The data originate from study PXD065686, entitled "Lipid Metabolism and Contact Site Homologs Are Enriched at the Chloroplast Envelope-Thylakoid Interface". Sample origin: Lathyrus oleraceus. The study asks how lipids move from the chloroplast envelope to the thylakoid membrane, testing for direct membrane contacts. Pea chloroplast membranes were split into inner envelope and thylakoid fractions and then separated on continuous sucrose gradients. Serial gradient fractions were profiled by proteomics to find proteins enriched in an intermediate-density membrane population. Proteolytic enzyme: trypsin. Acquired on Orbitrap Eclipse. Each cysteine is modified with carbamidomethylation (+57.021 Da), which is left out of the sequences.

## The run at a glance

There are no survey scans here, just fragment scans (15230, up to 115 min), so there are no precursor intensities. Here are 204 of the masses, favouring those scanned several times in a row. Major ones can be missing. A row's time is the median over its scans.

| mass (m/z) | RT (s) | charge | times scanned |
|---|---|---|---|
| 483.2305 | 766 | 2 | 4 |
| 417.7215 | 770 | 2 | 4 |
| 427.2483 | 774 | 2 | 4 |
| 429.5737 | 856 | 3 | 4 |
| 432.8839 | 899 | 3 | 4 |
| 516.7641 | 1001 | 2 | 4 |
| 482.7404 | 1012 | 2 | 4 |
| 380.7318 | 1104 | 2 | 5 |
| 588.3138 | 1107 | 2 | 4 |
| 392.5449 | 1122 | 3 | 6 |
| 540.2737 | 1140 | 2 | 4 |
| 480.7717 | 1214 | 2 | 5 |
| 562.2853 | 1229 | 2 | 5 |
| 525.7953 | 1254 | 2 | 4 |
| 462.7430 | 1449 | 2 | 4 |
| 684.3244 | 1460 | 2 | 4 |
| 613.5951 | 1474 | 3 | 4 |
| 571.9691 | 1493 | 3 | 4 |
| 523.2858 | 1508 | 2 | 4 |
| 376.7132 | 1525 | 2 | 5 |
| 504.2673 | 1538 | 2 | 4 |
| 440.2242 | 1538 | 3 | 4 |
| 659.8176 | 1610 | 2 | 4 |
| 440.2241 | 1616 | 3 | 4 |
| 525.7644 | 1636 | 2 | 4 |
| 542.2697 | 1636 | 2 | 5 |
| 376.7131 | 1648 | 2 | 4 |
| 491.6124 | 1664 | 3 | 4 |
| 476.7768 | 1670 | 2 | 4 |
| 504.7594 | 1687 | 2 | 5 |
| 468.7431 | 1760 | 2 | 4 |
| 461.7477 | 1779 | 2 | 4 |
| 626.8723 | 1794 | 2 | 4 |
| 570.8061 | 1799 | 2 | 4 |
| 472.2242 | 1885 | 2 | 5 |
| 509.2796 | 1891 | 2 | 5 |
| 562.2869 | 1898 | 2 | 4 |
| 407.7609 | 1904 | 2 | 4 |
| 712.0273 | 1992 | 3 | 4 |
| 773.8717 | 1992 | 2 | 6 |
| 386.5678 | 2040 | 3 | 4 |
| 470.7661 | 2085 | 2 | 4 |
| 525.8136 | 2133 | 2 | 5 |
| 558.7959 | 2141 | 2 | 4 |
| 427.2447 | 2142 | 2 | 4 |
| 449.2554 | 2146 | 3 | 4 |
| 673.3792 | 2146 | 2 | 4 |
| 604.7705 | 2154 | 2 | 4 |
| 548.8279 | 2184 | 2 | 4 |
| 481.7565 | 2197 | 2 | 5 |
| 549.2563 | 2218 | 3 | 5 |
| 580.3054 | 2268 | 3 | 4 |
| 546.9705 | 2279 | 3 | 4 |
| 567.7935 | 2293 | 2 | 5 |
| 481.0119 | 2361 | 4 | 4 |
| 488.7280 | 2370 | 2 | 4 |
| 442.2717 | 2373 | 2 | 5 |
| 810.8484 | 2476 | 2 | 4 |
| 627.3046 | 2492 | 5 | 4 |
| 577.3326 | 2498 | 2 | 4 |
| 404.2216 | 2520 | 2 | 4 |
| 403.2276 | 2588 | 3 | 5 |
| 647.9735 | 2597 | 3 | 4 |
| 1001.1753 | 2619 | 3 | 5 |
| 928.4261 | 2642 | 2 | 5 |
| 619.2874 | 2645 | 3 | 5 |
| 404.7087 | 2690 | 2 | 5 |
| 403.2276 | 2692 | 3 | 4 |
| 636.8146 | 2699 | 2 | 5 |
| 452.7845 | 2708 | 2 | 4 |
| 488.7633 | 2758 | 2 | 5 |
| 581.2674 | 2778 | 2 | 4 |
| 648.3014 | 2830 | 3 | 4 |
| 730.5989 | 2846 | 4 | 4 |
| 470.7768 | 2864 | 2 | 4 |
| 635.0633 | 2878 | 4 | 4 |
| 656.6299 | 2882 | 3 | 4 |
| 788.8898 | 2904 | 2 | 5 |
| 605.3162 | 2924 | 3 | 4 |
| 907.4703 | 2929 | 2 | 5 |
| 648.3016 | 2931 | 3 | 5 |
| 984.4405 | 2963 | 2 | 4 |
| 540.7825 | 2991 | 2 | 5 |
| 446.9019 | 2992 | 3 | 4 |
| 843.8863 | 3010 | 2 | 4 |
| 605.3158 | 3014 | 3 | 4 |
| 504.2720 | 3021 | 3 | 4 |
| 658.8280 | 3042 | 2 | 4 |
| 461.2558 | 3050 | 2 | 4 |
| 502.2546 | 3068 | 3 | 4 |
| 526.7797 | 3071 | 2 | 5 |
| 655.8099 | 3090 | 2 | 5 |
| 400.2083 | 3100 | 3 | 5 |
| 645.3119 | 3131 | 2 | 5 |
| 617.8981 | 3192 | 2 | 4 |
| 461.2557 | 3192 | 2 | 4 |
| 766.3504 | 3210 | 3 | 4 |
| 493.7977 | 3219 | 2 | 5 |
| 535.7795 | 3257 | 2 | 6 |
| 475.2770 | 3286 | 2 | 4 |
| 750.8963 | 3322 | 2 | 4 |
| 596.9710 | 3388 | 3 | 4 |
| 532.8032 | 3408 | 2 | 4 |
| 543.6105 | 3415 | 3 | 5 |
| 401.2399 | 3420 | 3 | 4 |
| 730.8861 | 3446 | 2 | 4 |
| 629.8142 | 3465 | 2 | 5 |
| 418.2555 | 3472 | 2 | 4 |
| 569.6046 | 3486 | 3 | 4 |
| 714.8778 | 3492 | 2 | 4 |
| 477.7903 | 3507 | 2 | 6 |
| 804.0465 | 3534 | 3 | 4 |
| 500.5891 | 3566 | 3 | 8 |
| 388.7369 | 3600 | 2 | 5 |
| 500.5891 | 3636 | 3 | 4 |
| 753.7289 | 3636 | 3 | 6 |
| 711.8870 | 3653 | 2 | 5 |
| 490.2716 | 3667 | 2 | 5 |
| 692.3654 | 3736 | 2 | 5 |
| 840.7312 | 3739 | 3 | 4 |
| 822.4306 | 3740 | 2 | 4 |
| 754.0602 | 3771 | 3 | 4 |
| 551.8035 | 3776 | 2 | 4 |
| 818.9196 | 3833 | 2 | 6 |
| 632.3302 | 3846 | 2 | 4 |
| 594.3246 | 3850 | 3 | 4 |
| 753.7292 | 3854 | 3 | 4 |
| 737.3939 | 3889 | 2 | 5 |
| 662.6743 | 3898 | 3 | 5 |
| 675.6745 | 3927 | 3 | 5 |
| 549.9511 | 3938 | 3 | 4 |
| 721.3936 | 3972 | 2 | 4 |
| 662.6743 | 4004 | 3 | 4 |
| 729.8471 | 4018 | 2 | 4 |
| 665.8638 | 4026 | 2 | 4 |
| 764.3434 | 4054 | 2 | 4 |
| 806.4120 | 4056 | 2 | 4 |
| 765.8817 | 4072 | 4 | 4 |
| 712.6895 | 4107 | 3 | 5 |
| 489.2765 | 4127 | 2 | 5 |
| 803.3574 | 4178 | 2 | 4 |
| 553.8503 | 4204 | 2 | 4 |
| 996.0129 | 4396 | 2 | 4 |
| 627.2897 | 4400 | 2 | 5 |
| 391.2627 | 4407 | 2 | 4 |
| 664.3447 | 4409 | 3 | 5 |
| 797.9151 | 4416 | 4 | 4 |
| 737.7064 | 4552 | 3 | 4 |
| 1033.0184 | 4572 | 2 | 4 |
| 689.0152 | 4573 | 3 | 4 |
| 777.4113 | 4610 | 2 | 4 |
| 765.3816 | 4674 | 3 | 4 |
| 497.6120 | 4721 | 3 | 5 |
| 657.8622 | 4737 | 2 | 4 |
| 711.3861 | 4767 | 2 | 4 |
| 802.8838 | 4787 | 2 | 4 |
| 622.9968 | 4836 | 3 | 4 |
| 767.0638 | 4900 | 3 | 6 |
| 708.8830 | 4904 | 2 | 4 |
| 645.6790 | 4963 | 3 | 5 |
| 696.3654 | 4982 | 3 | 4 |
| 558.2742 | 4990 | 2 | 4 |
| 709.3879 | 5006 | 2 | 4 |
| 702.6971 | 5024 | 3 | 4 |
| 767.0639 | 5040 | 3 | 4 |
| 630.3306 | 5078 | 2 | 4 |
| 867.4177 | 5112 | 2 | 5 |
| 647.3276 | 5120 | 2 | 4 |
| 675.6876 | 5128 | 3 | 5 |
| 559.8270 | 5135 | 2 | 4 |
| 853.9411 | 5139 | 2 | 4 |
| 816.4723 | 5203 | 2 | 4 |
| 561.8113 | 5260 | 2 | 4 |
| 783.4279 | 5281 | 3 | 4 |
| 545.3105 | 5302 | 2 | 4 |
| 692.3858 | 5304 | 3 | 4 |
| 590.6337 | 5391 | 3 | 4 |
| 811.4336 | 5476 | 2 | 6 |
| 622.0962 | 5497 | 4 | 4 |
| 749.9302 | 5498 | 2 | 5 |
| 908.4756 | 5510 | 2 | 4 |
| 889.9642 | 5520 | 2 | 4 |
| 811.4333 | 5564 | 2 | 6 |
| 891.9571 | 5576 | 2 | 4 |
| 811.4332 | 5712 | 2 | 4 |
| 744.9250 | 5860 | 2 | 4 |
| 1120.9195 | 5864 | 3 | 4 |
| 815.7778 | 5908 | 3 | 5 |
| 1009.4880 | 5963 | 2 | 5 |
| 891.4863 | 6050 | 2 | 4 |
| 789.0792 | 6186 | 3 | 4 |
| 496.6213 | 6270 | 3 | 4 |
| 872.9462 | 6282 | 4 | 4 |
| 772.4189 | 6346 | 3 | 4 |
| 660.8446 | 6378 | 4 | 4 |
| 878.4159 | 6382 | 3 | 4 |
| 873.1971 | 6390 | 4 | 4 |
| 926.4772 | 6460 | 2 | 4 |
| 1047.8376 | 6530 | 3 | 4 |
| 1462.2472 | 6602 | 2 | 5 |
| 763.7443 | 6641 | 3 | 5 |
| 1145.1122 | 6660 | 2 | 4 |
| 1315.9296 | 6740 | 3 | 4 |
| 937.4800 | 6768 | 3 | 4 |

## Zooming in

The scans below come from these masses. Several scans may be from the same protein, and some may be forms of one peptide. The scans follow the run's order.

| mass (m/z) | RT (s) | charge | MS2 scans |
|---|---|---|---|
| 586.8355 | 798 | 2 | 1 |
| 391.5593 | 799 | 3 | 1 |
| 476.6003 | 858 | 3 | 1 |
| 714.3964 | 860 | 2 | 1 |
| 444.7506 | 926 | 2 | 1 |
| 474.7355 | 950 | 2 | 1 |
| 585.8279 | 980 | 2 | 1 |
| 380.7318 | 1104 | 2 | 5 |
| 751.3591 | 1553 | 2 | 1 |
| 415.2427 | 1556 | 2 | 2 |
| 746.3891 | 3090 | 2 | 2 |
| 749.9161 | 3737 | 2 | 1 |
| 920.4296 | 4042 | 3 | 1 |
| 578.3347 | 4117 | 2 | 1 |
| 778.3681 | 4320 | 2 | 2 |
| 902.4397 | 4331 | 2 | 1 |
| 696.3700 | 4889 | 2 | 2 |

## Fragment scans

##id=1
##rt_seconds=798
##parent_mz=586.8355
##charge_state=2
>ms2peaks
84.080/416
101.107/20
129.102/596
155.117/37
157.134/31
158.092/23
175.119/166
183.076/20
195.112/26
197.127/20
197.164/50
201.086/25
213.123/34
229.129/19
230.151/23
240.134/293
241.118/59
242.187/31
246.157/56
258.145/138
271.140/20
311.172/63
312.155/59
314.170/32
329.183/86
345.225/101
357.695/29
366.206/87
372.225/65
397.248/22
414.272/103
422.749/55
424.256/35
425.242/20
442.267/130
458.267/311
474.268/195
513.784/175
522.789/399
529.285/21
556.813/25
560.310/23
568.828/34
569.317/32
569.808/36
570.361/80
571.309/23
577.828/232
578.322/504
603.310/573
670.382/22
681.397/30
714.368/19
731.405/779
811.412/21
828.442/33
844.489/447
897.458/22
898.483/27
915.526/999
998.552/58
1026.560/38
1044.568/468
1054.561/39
Interpreted peaks: [(175.12, "y1 +R"), (246.16, "y2 +A"), (345.23, "y3 +V"), (474.27, "y4 +E"), (603.31, "y5 +E"), (731.41, "y6 +K"), (366.21, "y6++"), (844.49, "y7 +L"), (422.75, "y7++"), (915.53, "y8 +A"), (458.27, "y8++"), (1044.57, "y9 +E"), (522.79, "y9++"), (258.15, "b2 +KE"), (329.18, "b3 +A"), (442.27, "b4 +L"), (570.36, "b5 +K"), (828.44, "b7 +EE"), (998.55, "b9 +VA"), (158.09, "y1-NH3"), (229.13, "y2-NH3"), (357.70, "y6-NH3++"), (1026.56, "y9-H2O"), (513.78, "y9-H2O++"), (240.13, "b2-H2O"), (241.12, "b2-NH3"), (311.17, "b3-H2O"), (312.16, "b3-NH3"), (424.26, "b4-H2O"), (425.24, "b4-NH3"), (681.40, "b6-H2O"), (101.11, "a1"), (230.15, "a2"), (414.27, "a4"), (577.83, "parent-H2O++"), (578.32, "parent-NH3++"), (183.08, "int(EA-H2O)"), (201.09, "int(EA)"), (242.19, "int(LK)"), (314.17, "int(EAL)"), (84.08, "imm(K-NH3)")]
Candidates:
1) KEALKEEVAR	99%
Source protein: Uncharacterized protein (KIW84_073092, A0A9D4ZWU9)

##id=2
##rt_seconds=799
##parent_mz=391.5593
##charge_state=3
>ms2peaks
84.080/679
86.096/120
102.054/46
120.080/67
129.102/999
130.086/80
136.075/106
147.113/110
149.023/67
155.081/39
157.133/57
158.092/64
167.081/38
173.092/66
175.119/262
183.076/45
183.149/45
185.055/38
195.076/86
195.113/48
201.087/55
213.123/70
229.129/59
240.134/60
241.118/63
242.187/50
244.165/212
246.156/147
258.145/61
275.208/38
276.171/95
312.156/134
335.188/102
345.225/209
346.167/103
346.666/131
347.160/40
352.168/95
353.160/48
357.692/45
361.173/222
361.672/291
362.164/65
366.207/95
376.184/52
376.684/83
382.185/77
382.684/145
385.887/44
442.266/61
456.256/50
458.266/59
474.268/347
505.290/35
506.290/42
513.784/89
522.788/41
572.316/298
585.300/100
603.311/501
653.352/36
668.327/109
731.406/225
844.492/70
The same neutral mass as scan 1, in a different charge state and at about the same time. Shared peaks include scan 1's y3, y4, y5, y6, y6++, y7, y8++ and y9++.
Interpreted peaks: [(175.12, "y1 +R"), (246.16, "y2 +A"), (345.23, "y3 +V"), (474.27, "y4 +E"), (603.31, "y5 +E"), (731.41, "y6 +K"), (366.21, "y6++"), (844.49, "y7 +L"), (458.27, "y8++ +A"), (522.79, "y9++ +E"), (258.15, "b2 +KE"), (442.27, "b4 +AL"), (158.09, "y1-NH3"), (229.13, "y2-NH3"), (456.26, "y4-H2O"), (585.30, "y5-H2O"), (357.69, "y6-NH3++"), (513.78, "y9-H2O++"), (240.13, "b2-H2O"), (241.12, "b2-NH3"), (312.16, "b3-NH3"), (213.12, "b4-NH3++"), (385.89, "parent-NH3+++"), (84.08, "imm(K-NH3)"), (86.10, "imm(L/I)"), (102.05, "imm(E)")]
Candidates:
1) KEALKEEVAR	99%
Source protein: Uncharacterized protein (KIW84_073092, A0A9D4ZWU9)

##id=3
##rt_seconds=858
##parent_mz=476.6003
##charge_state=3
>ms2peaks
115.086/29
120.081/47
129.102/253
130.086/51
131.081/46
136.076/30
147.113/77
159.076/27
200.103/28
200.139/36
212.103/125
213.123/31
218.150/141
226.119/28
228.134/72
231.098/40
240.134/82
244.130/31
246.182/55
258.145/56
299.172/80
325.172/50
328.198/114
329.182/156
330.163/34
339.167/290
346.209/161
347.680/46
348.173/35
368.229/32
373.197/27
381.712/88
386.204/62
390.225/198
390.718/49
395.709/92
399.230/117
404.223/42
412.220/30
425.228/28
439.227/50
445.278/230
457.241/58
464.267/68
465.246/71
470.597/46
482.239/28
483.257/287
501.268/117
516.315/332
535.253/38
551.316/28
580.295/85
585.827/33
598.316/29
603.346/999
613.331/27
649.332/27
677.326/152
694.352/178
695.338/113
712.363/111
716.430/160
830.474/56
Interpreted peaks: [(147.11, "y1 +K"), (218.15, "y2 +A"), (346.21, "y3 +Q"), (445.28, "y4 +V"), (516.32, "y5 +A"), (603.35, "y6 +S"), (716.43, "y7 +I"), (830.47, "y8 +N"), (464.27, "y9++ +P"), (585.83, "y11++ +KD"), (258.15, "b2 +EK"), (501.27, "b4 +KD"), (598.32, "b5 +P"), (712.36, "b6 +N"), (129.10, "y1-H2O"), (130.09, "y1-NH3"), (200.14, "y2-H2O"), (328.20, "y3-H2O"), (329.18, "y3-NH3"), (240.13, "b2-H2O"), (368.23, "b3-H2O"), (483.26, "b4-H2O"), (694.35, "b6-H2O"), (695.34, "b6-NH3"), (347.68, "b6-H2O++"), (348.17, "b6-NH3++"), (404.22, "b7-H2O++"), (470.60, "parent-H2O+++"), (131.08, "int(SA-CO)"), (159.08, "int(SA)"), (200.10, "int(QA)"), (212.10, "int(PN)"), (228.13, "int(NI)"), (244.13, "int(KD)"), (299.17, "int(AVQ)"), (386.20, "int(NISA)"), (412.22, "int(PNIS)")]
Candidates:
1) EKKDPNISAVQAK	99%
Source protein: Uncharacterized protein (KIW84_073092, A0A9D4ZWU9)

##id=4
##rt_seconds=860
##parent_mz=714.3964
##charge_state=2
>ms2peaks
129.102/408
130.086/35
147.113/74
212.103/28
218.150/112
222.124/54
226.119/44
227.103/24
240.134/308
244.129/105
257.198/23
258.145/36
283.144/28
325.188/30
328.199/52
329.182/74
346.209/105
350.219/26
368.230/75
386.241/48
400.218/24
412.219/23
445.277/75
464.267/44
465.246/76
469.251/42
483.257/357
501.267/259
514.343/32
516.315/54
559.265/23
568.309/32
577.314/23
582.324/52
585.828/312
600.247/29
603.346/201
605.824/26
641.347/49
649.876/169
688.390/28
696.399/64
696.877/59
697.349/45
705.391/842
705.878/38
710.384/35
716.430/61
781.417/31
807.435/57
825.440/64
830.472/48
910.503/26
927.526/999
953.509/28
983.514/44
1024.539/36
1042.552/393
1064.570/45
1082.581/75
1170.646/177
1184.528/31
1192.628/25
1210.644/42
Same neutral mass as scan 3, in a different charge state and at about the same time. The peaks in common include that scan's y3, y4, y5, y6, y7, y8, y9++ and y11++.
Interpreted peaks: [(147.11, "y1 +K"), (218.15, "y2 +A"), (346.21, "y3 +Q"), (445.28, "y4 +V"), (516.32, "y5 +A"), (603.35, "y6 +S"), (716.43, "y7 +I"), (830.47, "y8 +N"), (927.53, "y9 +P"), (464.27, "y9++"), (1042.55, "y10 +D"), (1170.65, "y11 +K"), (585.83, "y11++"), (649.88, "y12++ +K"), (258.15, "b2 +EK"), (386.24, "b3 +K"), (501.27, "b4 +D"), (825.44, "b7 +PNI"), (983.51, "b9 +SA"), (1082.58, "b10 +V"), (1210.64, "b11 +Q"), (605.82, "b11++"), (641.35, "b12++ +A"), (129.10, "y1-H2O"), (130.09, "y1-NH3"), (328.20, "y3-H2O"), (329.18, "y3-NH3"), (910.50, "y9-NH3"), (1024.54, "y10-H2O"), (577.31, "y11-NH3++"), (240.13, "b2-H2O"), (368.23, "b3-H2O"), (483.26, "b4-H2O"), (807.44, "b7-H2O"), (1064.57, "b10-H2O"), (1192.63, "b11-H2O"), (705.39, "parent-H2O++"), (705.88, "parent-NH3++"), (212.10, "int(PN)"), (244.13, "int(KD)"), (257.20, "int(KK)"), (325.19, "int(PNI)"), (412.22, "int(PNIS)"), (582.32, "int(PNISAV)")]
Candidates:
1) EKKDPNISAVQAK	99%
Source protein: Uncharacterized protein (KIW84_073092, A0A9D4ZWU9)

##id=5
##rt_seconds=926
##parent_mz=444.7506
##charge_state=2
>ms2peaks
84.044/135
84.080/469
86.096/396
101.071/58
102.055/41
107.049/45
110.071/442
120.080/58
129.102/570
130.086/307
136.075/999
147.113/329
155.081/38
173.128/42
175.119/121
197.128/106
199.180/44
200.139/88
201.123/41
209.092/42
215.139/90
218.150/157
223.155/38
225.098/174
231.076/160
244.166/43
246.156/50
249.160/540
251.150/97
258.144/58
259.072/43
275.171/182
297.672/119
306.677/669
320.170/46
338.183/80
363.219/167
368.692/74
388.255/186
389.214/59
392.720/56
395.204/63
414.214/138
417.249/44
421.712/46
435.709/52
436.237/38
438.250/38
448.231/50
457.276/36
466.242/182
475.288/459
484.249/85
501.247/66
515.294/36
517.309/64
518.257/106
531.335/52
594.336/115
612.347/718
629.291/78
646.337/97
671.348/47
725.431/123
Interpreted peaks: [(147.11, "y1 +K"), (218.15, "y2 +A"), (275.17, "y3 +G"), (388.26, "y4 +I"), (475.29, "y5 +S"), (612.35, "y6 +H"), (306.68, "y6++"), (725.43, "y7 +L"), (363.22, "y7++"), (414.21, "b3 +YLH"), (501.25, "b4 +S"), (671.35, "b6 +IG"), (129.10, "y1-H2O"), (130.09, "y1-NH3"), (200.14, "y2-H2O"), (201.12, "y2-NH3"), (258.14, "y3-NH3"), (457.28, "y5-H2O"), (594.34, "y6-H2O"), (297.67, "y6-H2O++"), (249.16, "a2"), (436.24, "parent-NH3++"), (223.16, "int(LH-CO)"), (225.10, "int(HS)"), (251.15, "int(LH)"), (320.17, "int(LHS-H2O)"), (338.18, "int(LHS)"), (395.20, "int(HSIG)"), (84.08, "imm(K-NH3)"), (86.10, "imm(L/I)"), (110.07, "imm(H)"), (136.08, "imm(Y)")]
Candidates:
1) YLHSIGAK	99%
Source protein: Vitamin K epoxide reductase domain-containing protein (KIW84_024406, A0A9D4YFM1)

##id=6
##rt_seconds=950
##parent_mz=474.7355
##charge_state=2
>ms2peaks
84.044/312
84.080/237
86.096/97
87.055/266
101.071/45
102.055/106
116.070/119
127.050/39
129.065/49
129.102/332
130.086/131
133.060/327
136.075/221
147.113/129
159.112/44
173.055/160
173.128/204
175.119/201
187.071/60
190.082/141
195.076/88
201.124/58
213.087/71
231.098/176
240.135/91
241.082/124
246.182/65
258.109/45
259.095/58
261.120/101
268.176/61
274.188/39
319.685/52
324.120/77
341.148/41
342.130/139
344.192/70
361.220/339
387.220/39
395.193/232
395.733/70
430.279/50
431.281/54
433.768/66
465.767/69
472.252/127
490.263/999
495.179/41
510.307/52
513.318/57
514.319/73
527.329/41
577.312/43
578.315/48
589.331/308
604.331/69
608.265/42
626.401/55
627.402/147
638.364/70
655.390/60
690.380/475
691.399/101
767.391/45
Interpreted peaks: [(175.12, "y1 +R"), (274.19, "y2 +V"), (361.22, "y3 +S"), (490.26, "y4 +E"), (589.33, "y5 +V"), (690.38, "y6 +T"), (259.10, "b2 +EE"), (344.19, "y3-NH3"), (472.25, "y4-H2O"), (241.08, "b2-H2O"), (342.13, "b3-H2O"), (102.06, "a1"), (231.10, "a2"), (84.04, "imm(E-H2O)")]
Candidates:
1) EETVESVR	99%
Source protein: Large ribosomal subunit protein uL10c (KIW84_040229, A0A9D4X4R9)

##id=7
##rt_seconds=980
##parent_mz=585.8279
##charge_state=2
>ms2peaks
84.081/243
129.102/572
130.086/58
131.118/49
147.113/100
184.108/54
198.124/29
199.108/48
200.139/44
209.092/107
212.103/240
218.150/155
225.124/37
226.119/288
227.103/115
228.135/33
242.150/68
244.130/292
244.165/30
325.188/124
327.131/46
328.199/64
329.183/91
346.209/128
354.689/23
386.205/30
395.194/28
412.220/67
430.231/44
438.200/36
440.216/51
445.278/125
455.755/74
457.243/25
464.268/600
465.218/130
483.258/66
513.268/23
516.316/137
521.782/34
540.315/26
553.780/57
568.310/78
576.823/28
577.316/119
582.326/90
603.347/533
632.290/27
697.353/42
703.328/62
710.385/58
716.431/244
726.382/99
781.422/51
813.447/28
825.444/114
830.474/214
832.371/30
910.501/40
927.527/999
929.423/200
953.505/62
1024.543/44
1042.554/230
Against scan 4, the neutral mass is about 257.14 Da lighter. Shared peaks include scan 4's y4, y5, y6, y7, y8, y9, y9++ and y10. Moved by the same mass: scan 4's b4 to 244.13 (b2 here), b7 to 568.31 (b5 here), b9 to 726.38 (b7 here), b10 to 825.44 (b8 here), b11 to 953.51 (b9 here).
Interpreted peaks: [(147.11, "y1 +K"), (218.15, "y2 +A"), (346.21, "y3 +Q"), (445.28, "y4 +V"), (516.32, "y5 +A"), (603.35, "y6 +S"), (716.43, "y7 +I"), (830.47, "y8 +N"), (927.53, "y9 +P"), (464.27, "y9++"), (1042.55, "y10 +D"), (521.78, "y10++"), (244.13, "b2 +KD"), (568.31, "b5 +PNI"), (726.38, "b7 +SA"), (825.44, "b8 +V"), (953.51, "b9 +Q"), (1024.54, "b10 +A"), (129.10, "y1-H2O"), (130.09, "y1-NH3"), (200.14, "y2-H2O"), (328.20, "y3-H2O"), (329.18, "y3-NH3"), (813.45, "y8-NH3"), (910.50, "y9-NH3"), (455.76, "y9-NH3++"), (513.27, "y10-NH3++"), (226.12, "b2-H2O"), (227.10, "b2-NH3"), (438.20, "b4-NH3"), (354.69, "b7-H2O++"), (540.32, "a5"), (576.82, "parent-H2O++"), (577.32, "parent-NH3++"), (184.11, "int(PN-CO)"), (212.10, "int(PN)"), (228.14, "int(NI)"), (325.19, "int(PNI)"), (327.13, "int(DPN)"), (386.21, "int(NISA)"), (412.22, "int(PNIS)"), (440.22, "int(DPNI)"), (483.26, "int(PNISA)"), (582.33, "int(PNISAV)"), (84.08, "imm(K-NH3)")]
Candidates:
1) KDPNISAVQAK	99%
Source protein: Uncharacterized protein (KIW84_073092, A0A9D4ZWU9)

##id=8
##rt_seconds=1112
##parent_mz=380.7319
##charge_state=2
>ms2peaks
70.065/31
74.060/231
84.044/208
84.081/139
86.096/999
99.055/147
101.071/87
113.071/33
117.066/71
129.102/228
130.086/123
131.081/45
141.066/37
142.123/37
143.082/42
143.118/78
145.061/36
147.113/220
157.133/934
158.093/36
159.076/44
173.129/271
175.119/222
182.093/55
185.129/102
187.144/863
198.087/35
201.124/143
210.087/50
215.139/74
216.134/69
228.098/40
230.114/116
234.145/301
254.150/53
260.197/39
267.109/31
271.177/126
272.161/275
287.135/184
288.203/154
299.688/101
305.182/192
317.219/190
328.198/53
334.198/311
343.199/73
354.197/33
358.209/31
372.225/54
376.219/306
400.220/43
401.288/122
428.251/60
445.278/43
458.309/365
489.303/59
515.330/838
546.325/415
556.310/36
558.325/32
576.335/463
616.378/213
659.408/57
Interpreted peaks: [(147.11, "y1 +K"), (234.15, "y2 +S"), (305.18, "y3 +A"), (376.22, "y4 +A"), (489.30, "y5 +I"), (576.34, "y6 +S"), (185.13, "b2 +AI"), (272.16, "b3 +S"), (129.10, "y1-H2O"), (130.09, "y1-NH3"), (216.13, "y2-H2O"), (358.21, "y4-H2O"), (558.33, "y6-H2O"), (254.15, "b3-H2O"), (157.13, "a2"), (230.11, "int(AAS)"), (343.20, "int(SIAA)"), (84.08, "imm(K-NH3)"), (86.10, "imm(L/I)")]
Candidates:
1) AISIAASK	99%
Source protein: Large ribosomal subunit protein uL16c (rpl16, A0A0F6NG84)

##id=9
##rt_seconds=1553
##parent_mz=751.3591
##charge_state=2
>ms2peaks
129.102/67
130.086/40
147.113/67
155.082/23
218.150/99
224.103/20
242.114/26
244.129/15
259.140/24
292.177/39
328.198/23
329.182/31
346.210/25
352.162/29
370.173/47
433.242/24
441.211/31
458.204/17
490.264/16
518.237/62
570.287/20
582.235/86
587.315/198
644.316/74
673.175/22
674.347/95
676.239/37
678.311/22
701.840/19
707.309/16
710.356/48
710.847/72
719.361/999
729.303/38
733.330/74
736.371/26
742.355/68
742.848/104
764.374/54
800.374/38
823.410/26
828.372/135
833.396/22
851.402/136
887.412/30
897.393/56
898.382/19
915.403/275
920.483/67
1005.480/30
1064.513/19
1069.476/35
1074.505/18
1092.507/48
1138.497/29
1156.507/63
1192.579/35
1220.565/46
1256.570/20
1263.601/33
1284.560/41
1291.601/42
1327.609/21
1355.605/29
Interpreted peaks: [(147.11, "y1 +K"), (218.15, "y2 +A"), (346.21, "y3 +Q"), (433.24, "y4 +S"), (490.26, "y5 +G"), (587.32, "y6 +P"), (674.35, "y7 +S"), (920.48, "y9 +FV"), (582.24, "b4"), (729.30, "b5 +F"), (828.37, "b6 +V"), (915.40, "b7 +S"), (458.20, "b7++"), (1069.48, "b9 +PG"), (1156.51, "b10 +S"), (1284.56, "b11 +Q"), (1355.61, "b12 +A"), (678.31, "b12++"), (129.10, "y1-H2O"), (130.09, "y1-NH3"), (328.20, "y3-H2O"), (329.18, "y3-NH3"), (570.29, "y6-NH3"), (1327.61, "y12-H2O"), (518.24, "b4-CH4SO"), (764.37, "b6-CH4SO"), (851.40, "b7-CH4SO"), (897.39, "b7-H2O"), (898.38, "b7-NH3"), (1005.48, "b9-CH4SO"), (1092.51, "b10-CH4SO"), (1138.50, "b10-H2O"), (1220.57, "b11-CH4SO"), (1291.60, "b12-CH4SO"), (292.18, "a2"), (800.37, "a6"), (887.41, "a7"), (1256.57, "a11"), (719.36, "parent-CH4SO++"), (742.36, "parent-H2O++"), (742.85, "parent-NH3++"), (155.08, "int(PG)"), (224.10, "int(SPG-H2O)"), (242.11, "int(SPG)"), (370.17, "int(PGSQ)"), (441.21, "int(PGSQA)")]
Candidates:
1) RYM[Oxidation]DFVSPGSQAK	99%
Source protein: Chlorophyll a-b binding protein, chloroplastic (KIW84_051475, A0A9D5AG01)

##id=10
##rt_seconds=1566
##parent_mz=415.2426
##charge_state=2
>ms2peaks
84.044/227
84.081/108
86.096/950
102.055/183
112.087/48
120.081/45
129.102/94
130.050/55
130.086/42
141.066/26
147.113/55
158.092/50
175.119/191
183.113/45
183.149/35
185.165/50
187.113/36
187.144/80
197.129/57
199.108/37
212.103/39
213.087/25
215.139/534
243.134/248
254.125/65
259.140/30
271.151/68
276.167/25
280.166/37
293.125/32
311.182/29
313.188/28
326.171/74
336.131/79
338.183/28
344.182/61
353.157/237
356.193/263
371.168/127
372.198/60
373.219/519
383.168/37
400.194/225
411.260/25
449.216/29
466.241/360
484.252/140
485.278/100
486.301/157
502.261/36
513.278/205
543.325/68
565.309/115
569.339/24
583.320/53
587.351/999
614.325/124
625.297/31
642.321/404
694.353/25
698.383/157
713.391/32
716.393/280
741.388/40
Interpreted peaks: [(175.12, "y1 +R"), (276.17, "y2 +T"), (373.22, "y3 +P"), (486.30, "y4 +L"), (587.35, "y5 +T"), (716.39, "y6 +E"), (243.13, "b2 +LE"), (344.18, "b3 +T"), (158.09, "y1-NH3"), (259.14, "y2-NH3"), (356.19, "y3-NH3"), (569.34, "y5-H2O"), (698.38, "y6-H2O"), (326.17, "b3-H2O"), (215.14, "a2"), (199.11, "int(PT)"), (84.04, "imm(E-H2O)"), (86.10, "imm(L/I)"), (102.06, "imm(E)"), (112.09, "imm(R-NH3)")]
Candidates:
1) LETLPTR	99%
Source protein: Large ribosomal subunit protein uL10c (KIW84_040229, A0A9D4X4R9)

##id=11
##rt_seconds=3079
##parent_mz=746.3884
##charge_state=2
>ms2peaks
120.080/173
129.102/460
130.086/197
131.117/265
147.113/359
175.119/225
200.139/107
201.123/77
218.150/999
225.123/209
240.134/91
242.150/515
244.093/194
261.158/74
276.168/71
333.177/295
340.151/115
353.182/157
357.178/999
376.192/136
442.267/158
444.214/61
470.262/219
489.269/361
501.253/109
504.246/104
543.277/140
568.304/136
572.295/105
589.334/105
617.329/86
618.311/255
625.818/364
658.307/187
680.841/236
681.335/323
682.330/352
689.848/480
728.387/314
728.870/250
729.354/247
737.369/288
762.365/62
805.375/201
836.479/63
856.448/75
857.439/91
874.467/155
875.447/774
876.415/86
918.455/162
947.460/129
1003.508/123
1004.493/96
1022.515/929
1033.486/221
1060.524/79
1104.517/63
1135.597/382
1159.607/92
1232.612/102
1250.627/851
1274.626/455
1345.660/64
Interpreted peaks: [(147.11, "y1 +K"), (218.15, "y2 +A"), (333.18, "y3 +D"), (489.27, "y5 +GV"), (618.31, "y6 +E"), (875.45, "y8 +KE"), (1022.52, "y9 +F"), (1135.60, "y10 +L"), (568.30, "y10++"), (1250.63, "y11 +D"), (625.82, "y11++"), (689.85, "y12++ +Q"), (242.15, "b2 +LQ"), (357.18, "b3 +D"), (470.26, "b4 +L"), (617.33, "b5 +F"), (874.47, "b7 +KE"), (1003.51, "b8 +E"), (1060.52, "b9 +G"), (1159.61, "b10 +V"), (1274.63, "b11 +D"), (1345.66, "b12 +A"), (129.10, "y1-H2O"), (130.09, "y1-NH3"), (200.14, "y2-H2O"), (201.12, "y2-NH3"), (1232.61, "y11-H2O"), (680.84, "y12-H2O++"), (681.34, "y12-NH3++"), (225.12, "b2-NH3"), (340.15, "b3-NH3"), (856.45, "b7-H2O"), (857.44, "b7-NH3"), (442.27, "a4"), (589.33, "a5"), (244.09, "int(QD)"), (261.16, "int(LF)"), (276.17, "int(FK)"), (504.25, "int(QDLF)"), (120.08, "imm(F)")]
Candidates:
1) LQDLFKEEGVDAK	99%
Source protein: ribose-5-phosphate isomerase (KIW84_071680, A0A9D4VLC4)

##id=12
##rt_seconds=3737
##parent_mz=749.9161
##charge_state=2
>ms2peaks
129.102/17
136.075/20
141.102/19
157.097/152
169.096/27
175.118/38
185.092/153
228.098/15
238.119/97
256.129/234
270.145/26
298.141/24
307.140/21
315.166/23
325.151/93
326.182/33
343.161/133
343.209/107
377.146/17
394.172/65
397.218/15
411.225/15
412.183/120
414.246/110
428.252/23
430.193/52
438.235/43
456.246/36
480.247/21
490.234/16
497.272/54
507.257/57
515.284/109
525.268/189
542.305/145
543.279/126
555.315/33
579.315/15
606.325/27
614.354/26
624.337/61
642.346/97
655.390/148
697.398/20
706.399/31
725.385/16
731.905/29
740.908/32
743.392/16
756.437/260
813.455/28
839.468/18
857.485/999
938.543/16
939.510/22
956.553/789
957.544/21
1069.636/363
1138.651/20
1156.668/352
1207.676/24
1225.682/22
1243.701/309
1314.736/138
Interpreted peaks: [(175.12, "y1 +R"), (343.21, "y3 +PA"), (414.25, "y4 +A"), (542.31, "y5 +Q"), (655.39, "y6 +I"), (756.44, "y7 +T"), (857.49, "y8 +T"), (956.55, "y9 +V"), (1069.64, "y10 +L"), (1156.67, "y11 +S"), (1243.70, "y12 +S"), (1314.74, "y13 +A"), (706.40, "y14++ +P"), (185.09, "b2 +SP"), (256.13, "b3 +A"), (343.16, "b4 +S"), (430.19, "b5 +S"), (543.28, "b6 +L"), (642.35, "b7 +V"), (743.39, "b8 +T"), (326.18, "y3-NH3"), (397.22, "y4-NH3"), (839.47, "y8-H2O"), (938.54, "y9-H2O"), (1138.65, "y11-H2O"), (1225.68, "y12-H2O"), (697.40, "y14-H2O++"), (238.12, "b3-H2O"), (325.15, "b4-H2O"), (412.18, "b5-H2O"), (525.27, "b6-H2O"), (624.34, "b7-H2O"), (725.39, "b8-H2O"), (939.51, "b10-H2O"), (157.10, "a2"), (315.17, "a4"), (515.28, "a6"), (614.35, "a7"), (740.91, "parent-H2O++"), (141.10, "int(PA-CO)"), (169.10, "int(PA)"), (456.25, "int(PASSL)"), (555.32, "int(PASSLV)")]
Candidates:
1) SPASSLVTTIQAPAR	99%
Source protein: Large ribosomal subunit protein uL10c (KIW84_040229, A0A9D4X4R9)

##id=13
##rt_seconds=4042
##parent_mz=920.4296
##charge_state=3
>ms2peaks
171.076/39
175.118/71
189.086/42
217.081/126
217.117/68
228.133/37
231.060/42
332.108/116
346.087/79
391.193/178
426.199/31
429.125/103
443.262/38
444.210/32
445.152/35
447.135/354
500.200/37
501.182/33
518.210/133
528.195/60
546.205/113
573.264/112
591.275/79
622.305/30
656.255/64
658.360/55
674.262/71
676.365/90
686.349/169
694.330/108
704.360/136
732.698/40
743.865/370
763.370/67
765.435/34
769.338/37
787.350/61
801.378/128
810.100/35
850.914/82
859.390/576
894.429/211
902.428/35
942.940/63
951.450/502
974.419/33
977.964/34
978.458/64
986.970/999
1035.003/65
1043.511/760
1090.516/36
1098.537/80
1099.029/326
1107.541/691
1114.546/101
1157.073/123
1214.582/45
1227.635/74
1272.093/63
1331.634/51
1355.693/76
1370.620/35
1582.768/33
Interpreted peaks: [(175.12, "y1 +R"), (391.19, "y3 +SE"), (859.39, "y7"), (974.42, "y8 +D"), (622.31, "y10++ +LR"), (694.33, "y12++ +GS"), (743.87, "y13++ +V"), (801.38, "y14++ +D"), (850.91, "y15++ +V"), (894.43, "y16++ +S"), (951.45, "y17++ +N"), (986.97, "y18++ +A"), (1043.51, "y19++ +L"), (1107.54, "y20++ +Q"), (1157.07, "y21++ +V"), (1214.58, "y22++ +D"), (1272.09, "y23++ +D"), (217.08, "b2 +TD"), (332.11, "b3 +D"), (447.14, "b4 +D"), (546.21, "b5 +V"), (674.26, "b6 +Q"), (787.35, "b7 +L"), (1370.62, "y12-NH3"), (942.94, "y17-NH3++"), (977.96, "y18-H2O++"), (978.46, "y18-NH3++"), (1035.00, "y19-NH3++"), (1098.54, "y20-H2O++"), (1099.03, "y20-NH3++"), (429.13, "b4-H2O"), (528.20, "b5-H2O"), (656.26, "b6-H2O"), (769.34, "b7-H2O"), (189.09, "a2"), (518.21, "a5"), (228.13, "int(VQ)"), (231.06, "int(DD)"), (346.09, "int(DDD)")]
Candidates:
1) TDDDVQLANSVDVGSLRDPQQDSER	99%
Source protein: quinol--cytochrome-c reductase (KIW84_033120, A0A9D4XW23)

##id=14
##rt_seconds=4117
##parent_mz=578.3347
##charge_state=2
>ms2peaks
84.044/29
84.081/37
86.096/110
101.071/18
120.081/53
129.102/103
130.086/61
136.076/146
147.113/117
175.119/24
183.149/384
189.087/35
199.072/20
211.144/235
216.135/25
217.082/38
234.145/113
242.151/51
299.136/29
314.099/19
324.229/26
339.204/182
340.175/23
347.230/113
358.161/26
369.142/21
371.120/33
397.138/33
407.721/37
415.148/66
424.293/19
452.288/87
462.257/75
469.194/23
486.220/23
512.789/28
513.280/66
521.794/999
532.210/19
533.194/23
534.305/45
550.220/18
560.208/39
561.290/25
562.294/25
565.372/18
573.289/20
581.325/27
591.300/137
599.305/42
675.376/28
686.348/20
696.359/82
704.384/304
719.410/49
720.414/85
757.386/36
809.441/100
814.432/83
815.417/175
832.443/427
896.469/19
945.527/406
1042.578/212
Interpreted peaks: [(147.11, "y1 +K"), (234.15, "y2 +S"), (347.23, "y3 +L"), (462.26, "y4 +D"), (591.30, "y5 +E"), (704.38, "y6 +I"), (832.44, "y7 +Q"), (945.53, "y8 +L"), (1042.58, "y9 +P"), (521.79, "y9++"), (211.14, "b2 +IP"), (324.23, "b3 +L"), (452.29, "b4 +Q"), (565.37, "b5 +I"), (809.44, "b7 +ED"), (129.10, "y1-H2O"), (130.09, "y1-NH3"), (216.14, "y2-H2O"), (573.29, "y5-H2O"), (814.43, "y7-H2O"), (815.42, "y7-NH3"), (407.72, "y7-H2O++"), (512.79, "y9-H2O++"), (513.28, "y9-NH3++"), (183.15, "a2"), (424.29, "a4"), (242.15, "int(LQ)"), (339.20, "int(PLQ)"), (358.16, "int(IED)"), (486.22, "int(QIED)"), (696.36, "int(PLQIED)"), (84.04, "imm(E-H2O)"), (84.08, "imm(K-NH3)"), (86.10, "imm(L/I)"), (101.07, "imm(Q)")]
Candidates:
1) IPLQIEDLSK	99%
Source protein: Mechanosensitive ion channel MscS domain-containing protein (KIW84_045320, A0A9D4XK46)

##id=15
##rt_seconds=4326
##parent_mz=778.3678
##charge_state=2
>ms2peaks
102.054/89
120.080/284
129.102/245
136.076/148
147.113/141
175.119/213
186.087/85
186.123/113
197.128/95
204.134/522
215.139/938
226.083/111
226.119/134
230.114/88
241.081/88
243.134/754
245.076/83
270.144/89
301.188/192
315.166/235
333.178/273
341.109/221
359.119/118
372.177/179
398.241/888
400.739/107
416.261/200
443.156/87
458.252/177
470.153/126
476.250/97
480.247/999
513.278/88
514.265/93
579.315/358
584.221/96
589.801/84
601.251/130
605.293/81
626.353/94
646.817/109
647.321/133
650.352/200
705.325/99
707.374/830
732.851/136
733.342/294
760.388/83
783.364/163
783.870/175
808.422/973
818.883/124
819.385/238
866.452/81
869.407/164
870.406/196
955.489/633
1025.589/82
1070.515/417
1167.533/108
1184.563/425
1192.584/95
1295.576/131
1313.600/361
Interpreted peaks: [(147.11, "y1 +K"), (204.13, "y2 +G"), (333.18, "y3 +E"), (480.25, "y4 +F"), (579.32, "y5 +V"), (650.35, "y6 +A"), (707.37, "y7 +G"), (808.42, "y8 +T"), (955.49, "y9 +F"), (1070.52, "y10 +D"), (1184.56, "y11 +N"), (1313.60, "y12 +E"), (243.13, "b2 +LE"), (372.18, "b3 +E"), (601.25, "b5 +ND"), (129.10, "y1-H2O"), (186.12, "y2-H2O"), (315.17, "y3-H2O"), (1167.53, "y11-NH3"), (584.22, "b5-NH3"), (215.14, "a2"), (230.11, "int(TGA)"), (341.11, "int(END-H2O)"), (359.12, "int(END)"), (102.05, "imm(E)"), (120.08, "imm(F)")]
Candidates:
1) LEENDFTGAVFEGK	99%
Source protein: Large ribosomal subunit protein uL10c (KIW84_040229, A0A9D4X4R9)

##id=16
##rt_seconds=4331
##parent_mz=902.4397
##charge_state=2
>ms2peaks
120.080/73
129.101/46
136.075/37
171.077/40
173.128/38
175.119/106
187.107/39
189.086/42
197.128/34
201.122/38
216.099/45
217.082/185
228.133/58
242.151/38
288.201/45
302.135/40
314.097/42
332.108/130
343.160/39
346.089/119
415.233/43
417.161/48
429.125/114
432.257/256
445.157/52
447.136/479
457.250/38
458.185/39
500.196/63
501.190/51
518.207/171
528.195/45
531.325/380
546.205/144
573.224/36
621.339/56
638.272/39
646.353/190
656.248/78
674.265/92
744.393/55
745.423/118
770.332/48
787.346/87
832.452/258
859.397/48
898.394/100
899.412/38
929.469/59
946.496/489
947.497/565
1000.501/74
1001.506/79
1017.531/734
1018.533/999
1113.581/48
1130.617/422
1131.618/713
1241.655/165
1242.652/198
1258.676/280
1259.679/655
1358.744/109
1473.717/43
Relative to scan 13, the neutral mass is about 955.40 Da lighter. The peaks in common include scan 13's b2, b3, b4, b5, b6, b7 and y1.
Interpreted peaks: [(175.12, "y1 +R"), (288.20, "y2 +L"), (432.26, "y4 +GS"), (531.33, "y5 +V"), (646.35, "y6 +D"), (745.42, "y7 +V"), (832.45, "y8 +S"), (946.50, "y9 +N"), (1017.53, "y10 +A"), (1130.62, "y11 +L"), (1258.68, "y12 +Q"), (217.08, "b2 +TD"), (332.11, "b3 +D"), (447.14, "b4 +D"), (546.21, "b5 +V"), (674.27, "b6 +Q"), (787.35, "b7 +L"), (415.23, "y4-NH3"), (929.47, "y9-NH3"), (1000.50, "y10-NH3"), (1113.58, "y11-NH3"), (1241.66, "y12-NH3"), (314.10, "b3-H2O"), (429.13, "b4-H2O"), (528.20, "b5-H2O"), (656.25, "b6-H2O"), (189.09, "a2"), (518.21, "a5"), (173.13, "int(SL-CO)"), (187.11, "int(SV)"), (201.12, "int(SL)"), (228.13, "int(VQ)"), (242.15, "int(QL)"), (302.14, "int(SVD)"), (343.16, "int(DVQ)"), (346.09, "int(DDD)"), (445.16, "int(DDDV)"), (458.19, "int(DDVQ)"), (947.50, "y9 isotope"), (1001.51, "y10-NH3 isotope"), (1242.65, "y12-NH3 isotope")]
Candidates:
1) TDDDVQLANSVDVGSLR	99%
Source protein: quinol--cytochrome-c reductase (KIW84_033120, A0A9D4XW23)

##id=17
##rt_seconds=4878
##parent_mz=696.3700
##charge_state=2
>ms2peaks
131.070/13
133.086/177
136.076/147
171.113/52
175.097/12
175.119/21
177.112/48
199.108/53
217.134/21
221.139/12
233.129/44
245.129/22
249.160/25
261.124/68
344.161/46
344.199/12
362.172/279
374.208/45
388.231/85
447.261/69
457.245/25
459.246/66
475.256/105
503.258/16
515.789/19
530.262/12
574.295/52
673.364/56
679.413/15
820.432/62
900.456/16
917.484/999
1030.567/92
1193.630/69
Interpreted peaks: [(175.12, "y1 +R"), (388.23, "y4 +AAA"), (503.26, "y5 +D"), (574.30, "y6 +A"), (673.36, "y7 +V"), (820.43, "y8 +F"), (917.48, "y9 +P"), (459.25, "y9++"), (1030.57, "y10 +L"), (515.79, "y10++"), (1193.63, "y11 +Y"), (199.11, "b2 +TP"), (362.17, "b3 +Y"), (475.26, "b4 +L"), (900.46, "y9-NH3"), (344.16, "b3-H2O"), (457.25, "b4-H2O"), (171.11, "a2"), (447.26, "a4"), (217.13, "int(PF-CO)"), (233.13, "int(PY-CO)"), (245.13, "int(PF)"), (261.12, "int(PY)"), (344.20, "int(PFV)"), (374.21, "int(PYL)"), (530.26, "int(PFVAD)"), (136.08, "imm(Y)")]
Candidates:
1) TPYLPFVADAAAR	99%
Source protein: Protein TIC 20 (KIW84_033405, A0A9D5B326)

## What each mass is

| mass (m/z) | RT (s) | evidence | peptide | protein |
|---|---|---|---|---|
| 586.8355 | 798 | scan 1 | KEALKEEVAR | Uncharacterized protein (A0A9D4ZWU9) |
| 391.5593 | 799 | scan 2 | KEALKEEVAR | Uncharacterized protein (A0A9D4ZWU9) |
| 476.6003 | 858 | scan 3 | EKKDPNISAVQAK | Uncharacterized protein (A0A9D4ZWU9) |
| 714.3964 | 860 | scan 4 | EKKDPNISAVQAK | Uncharacterized protein (A0A9D4ZWU9) |
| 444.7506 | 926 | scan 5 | YLHSIGAK | Vitamin K epoxide reductase domain-containing protein (A0A9D4YFM1) |
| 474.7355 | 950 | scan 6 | EETVESVR | Large ribosomal subunit protein uL10c (A0A9D4X4R9) |
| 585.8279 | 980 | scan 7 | KDPNISAVQAK | Uncharacterized protein (A0A9D4ZWU9) |
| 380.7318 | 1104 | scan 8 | AISIAASK | rpl16 |
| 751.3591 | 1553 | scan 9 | RYM[Oxidation]DFVSPGSQAK | Chlorophyll a-b binding protein, chloroplastic (A0A9D5AG01) |
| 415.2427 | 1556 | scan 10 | LETLPTR | Large ribosomal subunit protein uL10c (A0A9D4X4R9) |
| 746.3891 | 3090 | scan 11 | LQDLFKEEGVDAK | ribose-5-phosphate isomerase (A0A9D4VLC4) |
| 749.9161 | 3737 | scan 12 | SPASSLVTTIQAPAR | Large ribosomal subunit protein uL10c (A0A9D4X4R9) |
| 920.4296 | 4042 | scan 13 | TDDDVQLANSVDVGSLRDPQQDSER | quinol--cytochrome-c reductase (A0A9D4XW23) |
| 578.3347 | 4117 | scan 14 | IPLQIEDLSK | Mechanosensitive ion channel MscS domain-containing protein (A0A9D4XK46) |
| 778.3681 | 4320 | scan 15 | LEENDFTGAVFEGK | Large ribosomal subunit protein uL10c (A0A9D4X4R9) |
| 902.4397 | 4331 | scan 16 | TDDDVQLANSVDVGSLR | quinol--cytochrome-c reductase (A0A9D4XW23) |
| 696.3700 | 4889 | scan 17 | TPYLPFVADAAAR | Protein TIC 20 (A0A9D5B326) |

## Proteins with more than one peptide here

- Scans 1, 2, 3, 4 and 7: 3 peptides of Uncharacterized protein (KIW84_073092, A0A9D4ZWU9). These scans cover residues 104-116 and 124-133 of its 184 residues.
- Scans 6, 10, 12 and 15: 4 peptides of Large ribosomal subunit protein uL10c (KIW84_040229, A0A9D4X4R9). These scans cover residues 61-68, 157-170, 180-186 and 199-213 of its 235 residues.
- Scans 13 and 16: 2 peptides of quinol--cytochrome-c reductase (KIW84_033120, A0A9D4XW23). These scans cover residues 214-238 of its 308 residues.